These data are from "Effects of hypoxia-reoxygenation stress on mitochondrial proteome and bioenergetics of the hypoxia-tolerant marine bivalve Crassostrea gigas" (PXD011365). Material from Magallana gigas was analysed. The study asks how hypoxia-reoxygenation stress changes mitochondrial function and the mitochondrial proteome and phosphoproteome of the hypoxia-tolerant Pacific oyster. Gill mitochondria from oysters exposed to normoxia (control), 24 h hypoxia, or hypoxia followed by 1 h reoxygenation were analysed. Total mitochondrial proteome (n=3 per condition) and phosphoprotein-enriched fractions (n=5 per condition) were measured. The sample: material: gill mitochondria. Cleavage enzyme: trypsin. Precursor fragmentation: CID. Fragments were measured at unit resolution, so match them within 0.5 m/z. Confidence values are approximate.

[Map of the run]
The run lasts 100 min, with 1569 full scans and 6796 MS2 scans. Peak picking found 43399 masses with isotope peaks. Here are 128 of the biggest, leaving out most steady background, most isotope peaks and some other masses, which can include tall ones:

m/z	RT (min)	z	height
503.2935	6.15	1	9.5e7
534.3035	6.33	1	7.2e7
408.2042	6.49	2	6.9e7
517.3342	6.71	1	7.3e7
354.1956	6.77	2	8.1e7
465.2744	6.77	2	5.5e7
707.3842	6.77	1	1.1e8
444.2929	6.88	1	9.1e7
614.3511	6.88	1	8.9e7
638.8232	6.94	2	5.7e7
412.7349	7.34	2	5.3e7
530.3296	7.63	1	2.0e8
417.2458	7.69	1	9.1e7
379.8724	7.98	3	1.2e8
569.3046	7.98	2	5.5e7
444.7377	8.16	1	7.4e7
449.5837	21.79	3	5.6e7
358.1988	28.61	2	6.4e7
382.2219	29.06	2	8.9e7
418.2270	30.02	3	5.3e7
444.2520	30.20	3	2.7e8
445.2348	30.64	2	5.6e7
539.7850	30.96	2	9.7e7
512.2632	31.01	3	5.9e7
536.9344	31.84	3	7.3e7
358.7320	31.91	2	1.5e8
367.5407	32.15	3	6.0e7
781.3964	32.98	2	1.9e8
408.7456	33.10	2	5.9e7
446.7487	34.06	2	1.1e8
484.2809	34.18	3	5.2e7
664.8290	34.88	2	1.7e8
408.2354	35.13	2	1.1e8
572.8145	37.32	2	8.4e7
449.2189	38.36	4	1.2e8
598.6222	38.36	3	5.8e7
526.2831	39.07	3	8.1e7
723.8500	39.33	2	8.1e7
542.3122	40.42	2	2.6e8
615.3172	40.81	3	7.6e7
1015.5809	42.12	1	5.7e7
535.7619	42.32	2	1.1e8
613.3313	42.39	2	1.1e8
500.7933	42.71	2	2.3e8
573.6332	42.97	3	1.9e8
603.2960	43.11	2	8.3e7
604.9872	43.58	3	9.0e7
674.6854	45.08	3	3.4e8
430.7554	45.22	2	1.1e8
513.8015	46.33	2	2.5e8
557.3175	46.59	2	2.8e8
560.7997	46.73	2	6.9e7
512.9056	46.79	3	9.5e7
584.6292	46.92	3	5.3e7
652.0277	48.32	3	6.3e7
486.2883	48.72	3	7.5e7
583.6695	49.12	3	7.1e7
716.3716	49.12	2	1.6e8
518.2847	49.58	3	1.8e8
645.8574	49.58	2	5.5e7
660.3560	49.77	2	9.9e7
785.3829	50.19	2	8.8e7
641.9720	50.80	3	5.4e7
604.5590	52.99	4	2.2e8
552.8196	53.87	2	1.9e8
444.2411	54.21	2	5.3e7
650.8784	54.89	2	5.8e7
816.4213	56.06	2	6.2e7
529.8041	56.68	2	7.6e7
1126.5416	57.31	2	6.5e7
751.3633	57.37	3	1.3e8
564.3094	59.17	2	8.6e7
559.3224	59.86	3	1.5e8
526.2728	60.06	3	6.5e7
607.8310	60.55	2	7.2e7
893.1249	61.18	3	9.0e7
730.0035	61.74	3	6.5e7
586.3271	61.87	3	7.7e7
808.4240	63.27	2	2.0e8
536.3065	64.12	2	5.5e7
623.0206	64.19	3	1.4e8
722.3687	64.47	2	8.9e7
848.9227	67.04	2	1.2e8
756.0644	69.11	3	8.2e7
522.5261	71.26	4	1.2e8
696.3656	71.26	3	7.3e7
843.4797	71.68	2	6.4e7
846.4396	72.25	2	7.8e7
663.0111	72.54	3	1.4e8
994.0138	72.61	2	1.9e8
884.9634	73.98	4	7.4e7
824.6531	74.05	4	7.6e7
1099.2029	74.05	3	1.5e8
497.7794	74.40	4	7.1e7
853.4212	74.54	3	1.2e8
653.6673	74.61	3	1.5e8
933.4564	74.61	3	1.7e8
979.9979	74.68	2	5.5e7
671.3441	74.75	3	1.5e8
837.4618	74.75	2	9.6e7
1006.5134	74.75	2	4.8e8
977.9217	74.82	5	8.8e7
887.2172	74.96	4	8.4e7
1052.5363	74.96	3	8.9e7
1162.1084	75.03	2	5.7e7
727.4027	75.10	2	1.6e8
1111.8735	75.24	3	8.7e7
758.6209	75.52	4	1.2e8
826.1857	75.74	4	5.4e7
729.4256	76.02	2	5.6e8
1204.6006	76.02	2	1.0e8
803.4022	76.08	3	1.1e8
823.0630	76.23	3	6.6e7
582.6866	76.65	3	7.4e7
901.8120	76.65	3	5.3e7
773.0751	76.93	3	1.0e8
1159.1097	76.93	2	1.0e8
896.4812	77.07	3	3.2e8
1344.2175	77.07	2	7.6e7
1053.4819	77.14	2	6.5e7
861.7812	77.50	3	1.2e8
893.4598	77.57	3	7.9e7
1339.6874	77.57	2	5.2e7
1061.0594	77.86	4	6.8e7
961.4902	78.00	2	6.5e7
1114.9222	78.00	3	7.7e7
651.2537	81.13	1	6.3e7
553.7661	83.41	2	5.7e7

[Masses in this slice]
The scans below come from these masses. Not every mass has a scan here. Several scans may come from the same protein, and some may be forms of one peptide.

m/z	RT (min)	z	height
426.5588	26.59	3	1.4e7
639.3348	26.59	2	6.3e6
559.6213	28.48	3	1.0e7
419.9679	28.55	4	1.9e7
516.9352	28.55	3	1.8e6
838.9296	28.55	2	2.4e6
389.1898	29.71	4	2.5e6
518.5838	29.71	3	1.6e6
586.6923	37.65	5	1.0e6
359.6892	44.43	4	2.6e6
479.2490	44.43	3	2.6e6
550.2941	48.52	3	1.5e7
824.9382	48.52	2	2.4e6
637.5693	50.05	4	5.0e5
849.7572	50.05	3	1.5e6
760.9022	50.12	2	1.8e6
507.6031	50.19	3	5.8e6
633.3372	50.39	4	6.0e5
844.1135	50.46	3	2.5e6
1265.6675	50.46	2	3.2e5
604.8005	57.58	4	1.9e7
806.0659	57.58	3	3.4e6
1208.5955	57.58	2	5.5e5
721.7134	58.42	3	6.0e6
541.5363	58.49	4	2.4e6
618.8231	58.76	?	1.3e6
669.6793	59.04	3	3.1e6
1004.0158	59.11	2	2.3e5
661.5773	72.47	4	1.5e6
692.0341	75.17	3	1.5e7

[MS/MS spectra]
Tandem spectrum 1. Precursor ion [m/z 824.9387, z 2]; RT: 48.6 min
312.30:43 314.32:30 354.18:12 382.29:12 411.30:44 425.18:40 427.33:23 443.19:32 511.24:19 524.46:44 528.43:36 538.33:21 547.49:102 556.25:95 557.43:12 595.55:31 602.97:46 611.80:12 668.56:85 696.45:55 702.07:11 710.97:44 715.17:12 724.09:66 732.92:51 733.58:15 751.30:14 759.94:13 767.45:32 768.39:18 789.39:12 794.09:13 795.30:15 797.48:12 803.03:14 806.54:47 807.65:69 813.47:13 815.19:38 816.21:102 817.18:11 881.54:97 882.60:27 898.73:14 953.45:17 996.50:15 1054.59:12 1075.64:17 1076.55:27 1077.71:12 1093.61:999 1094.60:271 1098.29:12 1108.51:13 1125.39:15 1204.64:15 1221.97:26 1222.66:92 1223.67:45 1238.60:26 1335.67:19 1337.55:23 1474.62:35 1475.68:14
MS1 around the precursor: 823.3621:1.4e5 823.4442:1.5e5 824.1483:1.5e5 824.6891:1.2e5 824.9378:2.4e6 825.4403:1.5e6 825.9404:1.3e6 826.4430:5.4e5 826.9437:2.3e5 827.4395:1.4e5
Peak assignments:
312.30  y2
411.30  y3
524.46  y4
595.55  y5
696.45  y6
767.45  y7
881.54  y8
1093.61  y10
547.49  y10++
1222.66  y11
668.56  y12++
732.92  y13++
314.32  b3
427.33  b4
556.25  b5
953.45  b9
1054.59  b10
1238.60  b12
1076.55  y10-NH3
602.97  y11-H2O++
724.09  y13-H2O++
538.33  b5-H2O
528.43  a5
816.21  precursor-H2O++
557.43  b5 13C
1077.71  y10-NH3 13C
1094.60  y10 13C
1223.67  y11 13C
Peptide: AIELEPDNATALVHR
Estimated confidence: very high

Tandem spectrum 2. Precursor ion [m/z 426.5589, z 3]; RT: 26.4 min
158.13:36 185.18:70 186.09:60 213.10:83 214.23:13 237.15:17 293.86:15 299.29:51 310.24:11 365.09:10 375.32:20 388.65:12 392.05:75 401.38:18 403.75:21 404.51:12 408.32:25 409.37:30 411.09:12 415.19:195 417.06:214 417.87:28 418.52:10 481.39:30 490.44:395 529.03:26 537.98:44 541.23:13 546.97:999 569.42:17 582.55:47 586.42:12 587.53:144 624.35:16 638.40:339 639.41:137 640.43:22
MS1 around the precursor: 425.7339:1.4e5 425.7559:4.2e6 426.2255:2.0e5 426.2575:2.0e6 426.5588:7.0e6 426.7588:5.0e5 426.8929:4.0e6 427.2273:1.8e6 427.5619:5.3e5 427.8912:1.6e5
Peak assignments:
375.32  y6++
490.44  y8++
546.97  y9++
582.55  y10++
299.29  b3
481.39  y8-H2O++
Peptide: NALETYASRPR
Estimated confidence: very high

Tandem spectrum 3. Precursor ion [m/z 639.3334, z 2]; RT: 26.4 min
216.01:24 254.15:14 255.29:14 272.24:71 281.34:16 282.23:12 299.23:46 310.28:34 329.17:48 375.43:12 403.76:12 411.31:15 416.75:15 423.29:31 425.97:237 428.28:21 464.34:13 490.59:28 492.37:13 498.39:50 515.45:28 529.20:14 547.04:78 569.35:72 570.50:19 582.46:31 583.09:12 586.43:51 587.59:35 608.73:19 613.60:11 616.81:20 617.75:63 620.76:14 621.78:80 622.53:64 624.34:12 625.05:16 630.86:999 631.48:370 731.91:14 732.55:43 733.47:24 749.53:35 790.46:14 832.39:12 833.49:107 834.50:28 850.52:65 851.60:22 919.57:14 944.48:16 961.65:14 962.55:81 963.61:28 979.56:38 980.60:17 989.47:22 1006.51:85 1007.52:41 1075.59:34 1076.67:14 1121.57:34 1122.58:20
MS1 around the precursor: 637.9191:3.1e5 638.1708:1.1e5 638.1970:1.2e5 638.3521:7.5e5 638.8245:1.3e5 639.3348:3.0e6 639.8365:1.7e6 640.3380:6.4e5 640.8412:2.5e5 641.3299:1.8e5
Same neutral mass as scan 2, in a different charge state and at about the same time. Shared peaks include scan 2's b3, y9++ and y10++.
Peak assignments:
272.24  y2
515.45  y4
586.43  y5
749.53  y6
425.97  y7++
979.56  y8
547.04  y9++
582.46  y10++
299.23  b3
1006.51  b9
498.39  y4-NH3
569.35  y5-NH3
962.55  y8-NH3
989.47  b9-NH3
833.49  y7-NH3 or b8-NH3
570.50  y5-NH3 13C
963.61  y8-NH3 13C
980.60  y8 13C
1007.52  b9 13C
Peptide: NALETYASRPR
Estimated confidence: very high

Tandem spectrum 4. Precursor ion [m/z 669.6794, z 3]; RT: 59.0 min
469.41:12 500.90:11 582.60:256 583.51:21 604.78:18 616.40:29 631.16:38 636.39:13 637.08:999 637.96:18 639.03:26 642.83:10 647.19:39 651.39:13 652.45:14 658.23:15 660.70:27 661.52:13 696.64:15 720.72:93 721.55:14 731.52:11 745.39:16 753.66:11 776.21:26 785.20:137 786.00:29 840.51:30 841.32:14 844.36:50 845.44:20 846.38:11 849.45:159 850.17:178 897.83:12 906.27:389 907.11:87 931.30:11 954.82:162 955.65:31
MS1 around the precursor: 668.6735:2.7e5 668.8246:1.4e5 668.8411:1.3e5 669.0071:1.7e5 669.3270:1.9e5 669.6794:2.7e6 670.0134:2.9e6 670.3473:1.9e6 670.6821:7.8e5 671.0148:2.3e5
Peak assignments:
616.40  y6
647.19  y11++
720.72  y12++
785.20  y13++
849.45  y14++
906.27  y15++
954.82  y16++
637.08  y16+++
639.03  b10++
840.51  y14-H2O++
582.60  y10++ or b9++
Peptide: VPLEEFEYRIDNVNAAK
Estimated confidence: very high

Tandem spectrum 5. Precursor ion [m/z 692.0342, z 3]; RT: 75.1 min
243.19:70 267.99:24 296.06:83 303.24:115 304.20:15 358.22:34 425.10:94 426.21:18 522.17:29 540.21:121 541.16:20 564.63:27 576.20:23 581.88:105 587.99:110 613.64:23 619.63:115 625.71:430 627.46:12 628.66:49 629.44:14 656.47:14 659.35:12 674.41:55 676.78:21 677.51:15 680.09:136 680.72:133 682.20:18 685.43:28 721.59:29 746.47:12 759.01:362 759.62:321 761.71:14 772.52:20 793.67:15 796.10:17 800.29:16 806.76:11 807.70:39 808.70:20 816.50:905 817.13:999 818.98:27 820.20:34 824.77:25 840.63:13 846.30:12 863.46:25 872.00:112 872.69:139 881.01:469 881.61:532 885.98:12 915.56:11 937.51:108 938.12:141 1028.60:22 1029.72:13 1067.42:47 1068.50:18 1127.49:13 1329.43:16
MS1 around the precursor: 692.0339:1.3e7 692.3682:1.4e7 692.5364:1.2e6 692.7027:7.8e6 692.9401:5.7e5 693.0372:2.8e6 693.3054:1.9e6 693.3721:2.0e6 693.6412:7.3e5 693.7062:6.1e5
Peak assignments:
303.24  y2
1028.60  y9
564.63  y10++
628.66  y11++
685.43  y12++
759.01  y13++
816.50  y14++
881.01  y15++
587.99  y15+++
937.51  y16++
625.71  y16+++
872.00  y15-H2O++
581.88  y15-H2O+++
296.06  b3-H2O
425.10  b4-H2O
540.21  b5-H2O
820.20  b15-H2O++
619.63  y11-H2O++ or y16-H2O+++
426.21  b4-H2O 13C
541.16  b5-H2O 13C
1029.72  y9 13C
Peptide: EALEDFNQVLAAELLDKR
Estimated confidence: very high

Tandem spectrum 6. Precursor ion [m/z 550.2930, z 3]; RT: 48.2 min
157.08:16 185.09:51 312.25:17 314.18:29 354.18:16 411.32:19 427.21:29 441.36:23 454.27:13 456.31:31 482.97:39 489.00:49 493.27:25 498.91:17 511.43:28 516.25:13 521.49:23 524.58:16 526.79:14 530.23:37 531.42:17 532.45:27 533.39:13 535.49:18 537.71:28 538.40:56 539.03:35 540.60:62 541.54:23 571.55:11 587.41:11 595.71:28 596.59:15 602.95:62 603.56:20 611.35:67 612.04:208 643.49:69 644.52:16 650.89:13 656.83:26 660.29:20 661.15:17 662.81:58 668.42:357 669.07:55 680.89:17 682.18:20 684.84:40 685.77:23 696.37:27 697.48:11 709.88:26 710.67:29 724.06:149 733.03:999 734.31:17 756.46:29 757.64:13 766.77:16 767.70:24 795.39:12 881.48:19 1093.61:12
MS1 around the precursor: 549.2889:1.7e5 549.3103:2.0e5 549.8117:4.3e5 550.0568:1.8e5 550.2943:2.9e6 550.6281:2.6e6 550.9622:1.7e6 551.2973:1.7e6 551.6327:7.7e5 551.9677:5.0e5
The same neutral mass as scan 1, at another charge and at about the same time. Shared peaks include that scan's b3, b4, y6, y12++ and y13++.
Peak assignments:
696.37  y6
441.36  y8++
612.04  y11++
668.42  y12++
733.03  y13++
185.09  b2
314.18  b3
427.21  b4
724.06  y13-H2O++
697.48  y6 13C
Peptide: AIELEPDNATALVHR
Estimated confidence: very high

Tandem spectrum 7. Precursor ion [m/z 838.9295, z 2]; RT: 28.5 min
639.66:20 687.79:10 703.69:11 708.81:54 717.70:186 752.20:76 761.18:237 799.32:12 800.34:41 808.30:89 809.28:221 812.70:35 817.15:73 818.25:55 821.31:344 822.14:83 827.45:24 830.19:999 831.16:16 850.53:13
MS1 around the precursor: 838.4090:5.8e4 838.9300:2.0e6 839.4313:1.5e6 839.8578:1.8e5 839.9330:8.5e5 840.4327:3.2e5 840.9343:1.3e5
Peak assignments:
717.70  y12++
827.45  b8
809.28  b8-H2O
830.19  precursor-H2O++
Peptide: GADRNALETYASRPR
Estimated confidence: high

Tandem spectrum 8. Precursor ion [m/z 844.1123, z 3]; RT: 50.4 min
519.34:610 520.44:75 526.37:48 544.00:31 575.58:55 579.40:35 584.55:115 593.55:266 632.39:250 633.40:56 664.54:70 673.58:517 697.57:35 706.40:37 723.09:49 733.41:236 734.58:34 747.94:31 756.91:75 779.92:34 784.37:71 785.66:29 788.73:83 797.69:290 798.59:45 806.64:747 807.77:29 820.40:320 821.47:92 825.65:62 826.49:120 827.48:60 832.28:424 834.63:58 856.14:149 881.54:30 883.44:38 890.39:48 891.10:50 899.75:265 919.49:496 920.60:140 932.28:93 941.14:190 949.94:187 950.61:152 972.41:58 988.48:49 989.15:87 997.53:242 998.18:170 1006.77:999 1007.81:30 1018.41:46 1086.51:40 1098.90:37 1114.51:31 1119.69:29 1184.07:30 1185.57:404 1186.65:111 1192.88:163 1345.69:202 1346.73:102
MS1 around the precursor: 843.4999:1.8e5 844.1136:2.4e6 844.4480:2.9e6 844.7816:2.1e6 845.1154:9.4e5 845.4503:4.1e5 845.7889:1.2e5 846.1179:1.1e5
Peak assignments:
519.34  y5
632.39  y6
733.41  y7
820.40  y8
919.49  y9
1119.69  y11
1345.69  y13
673.58  y13++
723.09  y14++
779.92  y15++
972.41  b9
1086.51  b10
1185.57  b11
593.55  b11++
706.40  b13++
756.91  b14++
806.64  b15++
856.14  b16++
899.75  b17++
949.94  b18++
1006.77  b19++
1192.88  b23++
941.14  b18-H2O++
997.53  b19-H2O++
520.44  y5 13C
633.40  y6 13C
734.58  y7 13C
821.47  y8 13C
920.60  y9 13C
1346.73  y13 13C
Peptide: ASTQTQQKVNVPETVVSTLPSGMK
Estimated confidence: very high

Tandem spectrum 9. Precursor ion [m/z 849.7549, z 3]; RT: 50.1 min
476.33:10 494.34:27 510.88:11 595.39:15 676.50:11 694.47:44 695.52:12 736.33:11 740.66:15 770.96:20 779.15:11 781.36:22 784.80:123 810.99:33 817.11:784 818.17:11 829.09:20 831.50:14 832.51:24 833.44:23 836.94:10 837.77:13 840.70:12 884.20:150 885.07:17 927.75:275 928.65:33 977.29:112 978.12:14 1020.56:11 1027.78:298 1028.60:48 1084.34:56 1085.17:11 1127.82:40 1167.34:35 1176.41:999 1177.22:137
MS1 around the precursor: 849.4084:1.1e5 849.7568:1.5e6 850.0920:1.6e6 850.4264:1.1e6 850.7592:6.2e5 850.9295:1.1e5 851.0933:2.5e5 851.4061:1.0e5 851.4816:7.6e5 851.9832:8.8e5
Peak assignments:
884.20  y15++
927.75  y16++
977.29  y17++
1027.78  y18++
1084.34  y19++
1127.82  y20++
1176.41  y21++
784.80  y21+++
817.11  y22+++
494.34  b5
694.47  b7
781.36  b8
1167.34  y21-H2O++
695.52  b7 13C
Peptide: VPPSITVSPEGGYQDIETTNMRR
Estimated confidence: high

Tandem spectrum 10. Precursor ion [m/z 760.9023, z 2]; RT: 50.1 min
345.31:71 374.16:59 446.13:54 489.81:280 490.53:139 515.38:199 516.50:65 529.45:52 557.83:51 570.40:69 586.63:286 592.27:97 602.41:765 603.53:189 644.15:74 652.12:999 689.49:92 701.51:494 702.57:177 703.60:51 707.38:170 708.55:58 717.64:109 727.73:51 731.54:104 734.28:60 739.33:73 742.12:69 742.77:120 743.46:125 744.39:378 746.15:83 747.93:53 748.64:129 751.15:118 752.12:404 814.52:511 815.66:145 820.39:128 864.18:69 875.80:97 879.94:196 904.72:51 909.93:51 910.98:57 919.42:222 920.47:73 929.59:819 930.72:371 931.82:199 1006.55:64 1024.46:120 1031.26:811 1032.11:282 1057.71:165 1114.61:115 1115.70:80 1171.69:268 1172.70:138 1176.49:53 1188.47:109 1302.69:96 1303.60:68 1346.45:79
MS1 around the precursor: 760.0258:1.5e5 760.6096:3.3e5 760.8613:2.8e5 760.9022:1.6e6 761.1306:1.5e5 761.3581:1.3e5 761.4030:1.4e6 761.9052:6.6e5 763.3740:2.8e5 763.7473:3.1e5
Peak assignments:
345.31  y3
515.38  y5
602.41  y6
701.51  y7
814.52  y8
929.59  y9
1057.71  y10
529.45  y10++
1114.61  y11
557.83  y11++
1171.69  y12
586.63  y12++
1302.69  y13
652.12  y13++
717.64  y14++
592.27  b6
707.38  b7
820.39  b8
919.42  b9
1006.55  b10
1176.49  b12
446.13  b5-H2O
752.12  precursor-H2O++
516.50  y5 13C
603.53  y6 13C
702.57  y7 13C
708.55  b7 13C
815.66  y8 13C
920.47  b9 13C
930.72  y9 13C
1115.70  y11 13C
1172.70  y12 13C
1303.60  y13 13C
Peptide: SMMGGKDLVSGLAVR
Estimated confidence: very high

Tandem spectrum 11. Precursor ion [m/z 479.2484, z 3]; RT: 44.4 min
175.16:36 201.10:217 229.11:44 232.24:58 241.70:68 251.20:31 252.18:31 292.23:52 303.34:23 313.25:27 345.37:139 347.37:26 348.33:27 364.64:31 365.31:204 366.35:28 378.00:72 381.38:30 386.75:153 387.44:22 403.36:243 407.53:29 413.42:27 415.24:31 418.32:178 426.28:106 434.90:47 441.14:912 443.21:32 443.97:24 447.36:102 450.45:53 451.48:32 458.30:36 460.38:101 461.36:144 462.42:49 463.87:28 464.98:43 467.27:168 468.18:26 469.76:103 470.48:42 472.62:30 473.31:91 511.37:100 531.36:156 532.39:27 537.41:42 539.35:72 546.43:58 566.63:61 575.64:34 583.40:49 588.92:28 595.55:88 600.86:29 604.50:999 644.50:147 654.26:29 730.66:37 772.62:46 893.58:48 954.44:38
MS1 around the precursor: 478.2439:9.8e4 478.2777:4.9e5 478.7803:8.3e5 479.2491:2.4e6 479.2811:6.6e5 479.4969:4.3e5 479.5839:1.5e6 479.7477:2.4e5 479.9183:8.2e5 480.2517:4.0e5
Peak assignments:
175.16  y1
232.24  y2
345.37  y3
583.40  y5
893.58  y7
447.36  y7++
511.37  y8++
604.50  y10++
403.36  y10+++
441.14  y11+++
229.11  b2
415.24  b4
954.44  b8
546.43  b9++
595.55  y10-H2O++
418.32  b7-H2O++
201.10  a2
473.31  precursor-H2O+++
Peptide: DLGEKYFTHLGR
Estimated confidence: very high

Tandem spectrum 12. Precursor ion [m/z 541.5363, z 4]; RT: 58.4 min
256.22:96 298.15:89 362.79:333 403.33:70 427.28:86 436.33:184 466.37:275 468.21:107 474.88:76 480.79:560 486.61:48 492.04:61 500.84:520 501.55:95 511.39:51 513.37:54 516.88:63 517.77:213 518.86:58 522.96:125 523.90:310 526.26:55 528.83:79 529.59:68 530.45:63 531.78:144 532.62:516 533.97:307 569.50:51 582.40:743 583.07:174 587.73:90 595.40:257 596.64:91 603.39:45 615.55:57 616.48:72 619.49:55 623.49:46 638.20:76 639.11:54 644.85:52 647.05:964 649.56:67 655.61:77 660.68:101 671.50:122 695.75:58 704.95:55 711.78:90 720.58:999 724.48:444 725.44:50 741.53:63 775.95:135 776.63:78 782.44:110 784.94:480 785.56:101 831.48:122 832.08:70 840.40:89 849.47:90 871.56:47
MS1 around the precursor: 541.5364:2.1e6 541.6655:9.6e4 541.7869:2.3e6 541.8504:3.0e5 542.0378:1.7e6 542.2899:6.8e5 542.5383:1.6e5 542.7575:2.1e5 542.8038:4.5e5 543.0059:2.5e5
Against scan 4, this peptide measures about 156.10 Da heavier. The peaks in common include that scan's y6, y11++, y12++, y13++ and y14++.
Peak assignments:
403.33  y4
616.48  y6
647.05  y11++
720.58  y12++
480.79  y12+++
784.94  y13++
523.90  y13+++
849.47  y14++
256.22  b2
466.37  b4
595.40  b5
298.15  b5++
724.48  b6
362.79  b6++
871.56  b7
436.33  b7++
660.68  b10++
831.48  b13++
775.95  y13-H2O++
500.84  y9++ or b8++
582.40  y10++ or b9++
725.44  b6 13C
Peptide: RVPLEEFEYRIDNVNAAK
Estimated confidence: very high

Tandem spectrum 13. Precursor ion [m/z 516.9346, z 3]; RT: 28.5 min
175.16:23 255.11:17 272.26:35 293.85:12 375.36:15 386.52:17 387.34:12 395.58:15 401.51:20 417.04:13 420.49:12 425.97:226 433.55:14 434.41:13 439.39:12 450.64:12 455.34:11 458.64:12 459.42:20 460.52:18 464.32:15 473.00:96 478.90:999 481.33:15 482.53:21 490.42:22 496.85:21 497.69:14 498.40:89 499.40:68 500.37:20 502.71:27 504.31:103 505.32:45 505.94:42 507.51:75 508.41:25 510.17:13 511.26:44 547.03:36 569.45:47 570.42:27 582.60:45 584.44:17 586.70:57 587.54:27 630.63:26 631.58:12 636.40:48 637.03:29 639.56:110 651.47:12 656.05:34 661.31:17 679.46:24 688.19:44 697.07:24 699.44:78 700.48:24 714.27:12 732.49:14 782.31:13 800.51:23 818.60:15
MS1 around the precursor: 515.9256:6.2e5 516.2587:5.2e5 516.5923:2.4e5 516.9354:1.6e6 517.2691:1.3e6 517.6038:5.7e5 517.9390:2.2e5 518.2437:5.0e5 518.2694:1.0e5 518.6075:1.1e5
Relative to scan 2, this peptide measures about 271.13 Da heavier. Recurring here: scan 2's y8++, y9++ and y10++.
Peak assignments:
175.16  y1
425.97  y7++
490.42  y8++
547.03  y9++
582.60  y10++
478.90  y12+++
699.44  b6
800.51  b7
688.19  b12++
498.40  y4-NH3
569.45  y5-NH3
639.56  y11++ or b11++
700.48  b6 13C
Peptide: DRNALETYASRPR
Estimated confidence: very high

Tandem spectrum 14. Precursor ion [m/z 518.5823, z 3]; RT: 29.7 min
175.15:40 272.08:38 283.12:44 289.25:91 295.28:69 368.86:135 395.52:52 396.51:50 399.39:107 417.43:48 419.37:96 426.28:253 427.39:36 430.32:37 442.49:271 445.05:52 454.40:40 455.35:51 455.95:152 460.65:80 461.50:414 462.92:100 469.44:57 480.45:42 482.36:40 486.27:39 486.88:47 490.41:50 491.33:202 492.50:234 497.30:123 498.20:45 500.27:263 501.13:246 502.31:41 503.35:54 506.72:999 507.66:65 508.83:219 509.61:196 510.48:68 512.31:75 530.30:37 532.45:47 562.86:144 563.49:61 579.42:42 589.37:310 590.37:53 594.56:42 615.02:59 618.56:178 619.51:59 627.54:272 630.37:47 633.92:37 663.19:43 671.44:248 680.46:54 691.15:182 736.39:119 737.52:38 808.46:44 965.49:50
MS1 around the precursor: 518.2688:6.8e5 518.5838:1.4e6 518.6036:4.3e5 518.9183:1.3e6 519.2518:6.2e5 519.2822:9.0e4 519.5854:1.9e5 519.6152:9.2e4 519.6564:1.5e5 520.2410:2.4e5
Peak assignments:
175.15  y1
289.25  y2
426.28  y3
589.37  y4
736.39  y5
368.86  y5++
419.37  y6++
462.92  y7++
562.86  y9++
627.54  y10++
461.50  y11+++
430.32  b4
630.37  b6
965.49  b9
618.56  y10-H2O++
500.27  b5-NH3
427.39  y3 13C
590.37  y4 13C
737.52  y5 13C
Peptide: GDKESLSTFYHNR
Estimated confidence: very high

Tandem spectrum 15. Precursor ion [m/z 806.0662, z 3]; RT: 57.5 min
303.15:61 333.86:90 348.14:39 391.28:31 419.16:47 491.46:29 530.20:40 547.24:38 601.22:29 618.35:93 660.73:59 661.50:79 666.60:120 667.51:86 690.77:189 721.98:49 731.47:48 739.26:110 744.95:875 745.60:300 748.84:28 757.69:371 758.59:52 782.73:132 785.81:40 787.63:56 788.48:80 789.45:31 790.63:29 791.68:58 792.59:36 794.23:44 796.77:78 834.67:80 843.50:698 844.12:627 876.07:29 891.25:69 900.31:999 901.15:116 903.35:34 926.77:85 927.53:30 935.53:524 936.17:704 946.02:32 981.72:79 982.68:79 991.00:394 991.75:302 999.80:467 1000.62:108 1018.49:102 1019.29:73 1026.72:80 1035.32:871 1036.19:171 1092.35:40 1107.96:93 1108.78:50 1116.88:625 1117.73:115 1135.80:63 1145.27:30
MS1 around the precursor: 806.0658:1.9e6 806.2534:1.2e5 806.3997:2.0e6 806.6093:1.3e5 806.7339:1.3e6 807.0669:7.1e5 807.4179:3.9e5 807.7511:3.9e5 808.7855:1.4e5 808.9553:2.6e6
Peak assignments:
333.86  y5++
721.98  y12++
843.50  y15++
900.31  y16++
935.53  y17++
999.80  y18++
1035.32  y19++
690.77  y19+++
1116.88  y20++
744.95  y20+++
348.14  b3
419.16  b4
547.24  b5
618.35  b6
731.47  b7
788.48  b8
903.35  b9
876.07  b17++
1018.49  b19++
1135.80  b21++
530.20  b5-NH3
601.22  b6-NH3
666.60  y5 or y18+++
757.69  y13++ or b21+++
782.73  y21+++ or b15++
926.77  y17-H2O++ or y17-NH3++
1107.96  y20-H2O++ or y20-NH3++
789.45  b8 13C
Peptide: ALYAQALGDAGKFEEADREFSK
Estimated confidence: very high

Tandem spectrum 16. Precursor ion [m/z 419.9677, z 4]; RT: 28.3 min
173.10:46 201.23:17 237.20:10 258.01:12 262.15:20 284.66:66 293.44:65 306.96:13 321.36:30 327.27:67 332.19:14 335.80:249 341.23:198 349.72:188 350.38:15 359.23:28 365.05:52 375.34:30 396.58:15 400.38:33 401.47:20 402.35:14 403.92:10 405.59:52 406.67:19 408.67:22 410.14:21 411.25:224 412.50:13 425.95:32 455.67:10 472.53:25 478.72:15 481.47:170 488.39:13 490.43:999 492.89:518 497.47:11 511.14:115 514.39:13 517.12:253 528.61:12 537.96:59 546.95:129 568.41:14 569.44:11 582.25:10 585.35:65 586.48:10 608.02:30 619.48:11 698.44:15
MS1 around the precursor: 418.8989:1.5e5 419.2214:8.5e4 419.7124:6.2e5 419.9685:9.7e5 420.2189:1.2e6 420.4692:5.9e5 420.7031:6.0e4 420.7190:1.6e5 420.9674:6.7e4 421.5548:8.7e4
Against scan 13, the neutral mass is about 128.06 Da heavier. The two peak together, so the shorter may have broken off the longer in the ion source. Recurring here: that scan's y7++, y8++ and y9++.
Peak assignments:
375.34  y6++
425.95  y7++
490.43  y8++
546.95  y9++
517.12  y13+++
400.38  b4
585.35  b6
349.72  b7++
411.25  y3-NH3
481.47  y8-H2O++
511.14  y13-H2O+++
586.48  b6 13C
Peptide: GADRNALETYASRPR
Estimated confidence: very high

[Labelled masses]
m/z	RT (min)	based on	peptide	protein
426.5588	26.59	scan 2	NALETYASRPR	VWFA domain-containing protein (A0A8W8KFI3)
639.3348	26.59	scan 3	NALETYASRPR	VWFA domain-containing protein (A0A8W8KFI3)
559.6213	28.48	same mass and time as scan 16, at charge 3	GADRNALETYASRPR	VWFA domain-containing protein (A0A8W8KFI3)
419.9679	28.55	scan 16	GADRNALETYASRPR	VWFA domain-containing protein (A0A8W8KFI3)
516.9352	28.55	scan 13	DRNALETYASRPR	VWFA domain-containing protein (A0A8W8KFI3)
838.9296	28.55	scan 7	GADRNALETYASRPR	VWFA domain-containing protein (A0A8W8KFI3)
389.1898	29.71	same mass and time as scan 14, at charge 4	GDKESLSTFYHNR	Mitochondrial import receptor subunit TOM70 (A0A8W8KPE4)
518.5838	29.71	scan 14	GDKESLSTFYHNR	Mitochondrial import receptor subunit TOM70 (A0A8W8KPE4)
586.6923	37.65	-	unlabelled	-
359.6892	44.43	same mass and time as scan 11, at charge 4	DLGEKYFTHLGR	Mitochondrial-processing peptidase subunit beta (A0A8W8LKQ2)
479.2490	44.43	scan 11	DLGEKYFTHLGR	Mitochondrial-processing peptidase subunit beta (A0A8W8LKQ2)
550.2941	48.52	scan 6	AIELEPDNATALVHR	Mitochondrial import receptor subunit TOM70 (A0A8W8KPE4)
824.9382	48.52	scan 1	AIELEPDNATALVHR	Mitochondrial import receptor subunit TOM70 (A0A8W8KPE4)
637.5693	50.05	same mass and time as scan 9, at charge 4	VPPSITVSPEGGYQDIETTNMRR	Dihydrolipoamide acetyltransferase component of pyruvate dehydrogenase complex (A0A8W8NHE3)
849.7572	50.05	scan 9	VPPSITVSPEGGYQDIETTNMRR	Dihydrolipoamide acetyltransferase component of pyruvate dehydrogenase complex (A0A8W8NHE3)
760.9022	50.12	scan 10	SMMGGKDLVSGLAVR	Mitochondrial-processing peptidase subunit beta (A0A8W8LKQ2)
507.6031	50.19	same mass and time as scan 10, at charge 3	SMMGGKDLVSGLAVR	Mitochondrial-processing peptidase subunit beta (A0A8W8LKQ2)
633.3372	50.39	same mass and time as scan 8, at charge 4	ASTQTQQKVNVPETVVSTLPSGMK	Mitochondrial-processing peptidase subunit beta (A0A8W8LKQ2)
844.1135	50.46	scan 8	ASTQTQQKVNVPETVVSTLPSGMK	Mitochondrial-processing peptidase subunit beta (A0A8W8LKQ2)
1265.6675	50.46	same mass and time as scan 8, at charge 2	ASTQTQQKVNVPETVVSTLPSGMK	Mitochondrial-processing peptidase subunit beta (A0A8W8LKQ2)
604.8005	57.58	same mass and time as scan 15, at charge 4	ALYAQALGDAGKFEEADREFSK	Mitochondrial import receptor subunit TOM70 (A0A8W8KPE4)
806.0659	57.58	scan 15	ALYAQALGDAGKFEEADREFSK	Mitochondrial import receptor subunit TOM70 (A0A8W8KPE4)
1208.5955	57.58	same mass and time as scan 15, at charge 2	ALYAQALGDAGKFEEADREFSK	Mitochondrial import receptor subunit TOM70 (A0A8W8KPE4)
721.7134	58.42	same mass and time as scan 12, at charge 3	RVPLEEFEYRIDNVNAAK	Mitochondrial-processing peptidase subunit beta (A0A8W8LKQ2)
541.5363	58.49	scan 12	RVPLEEFEYRIDNVNAAK	Mitochondrial-processing peptidase subunit beta (A0A8W8LKQ2)
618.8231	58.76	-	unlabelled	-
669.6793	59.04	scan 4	VPLEEFEYRIDNVNAAK	Mitochondrial-processing peptidase subunit beta (A0A8W8LKQ2)
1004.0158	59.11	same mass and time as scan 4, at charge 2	VPLEEFEYRIDNVNAAK	Mitochondrial-processing peptidase subunit beta (A0A8W8LKQ2)
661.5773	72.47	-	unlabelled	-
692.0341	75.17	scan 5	EALEDFNQVLAAELLDKR	Mitochondrial import receptor subunit TOM70 (A0A8W8KPE4)

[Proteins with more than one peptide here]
- Scans 1, 5, 6, 14 and 15: 4 peptides of Mitochondrial import receptor subunit TOM70 (A0A8W8KPE4, Magallana gigas). These scans cover residues 124-136, 316-333 and 452-488 of its 587 residues.
- Scans 2, 3, 7, 13 and 16: 3 peptides of VWFA domain-containing protein (A0A8W8KFI3, Magallana gigas). These scans cover residues 383-397 of its 421 residues.
- Scans 4, 8, 10, 11 and 12: 5 peptides of Mitochondrial-processing peptidase subunit beta (A0A8W8LKQ2, Magallana gigas). These scans cover residues 30-53, 239-250, 315-329 and 421-438 of its 478 residues.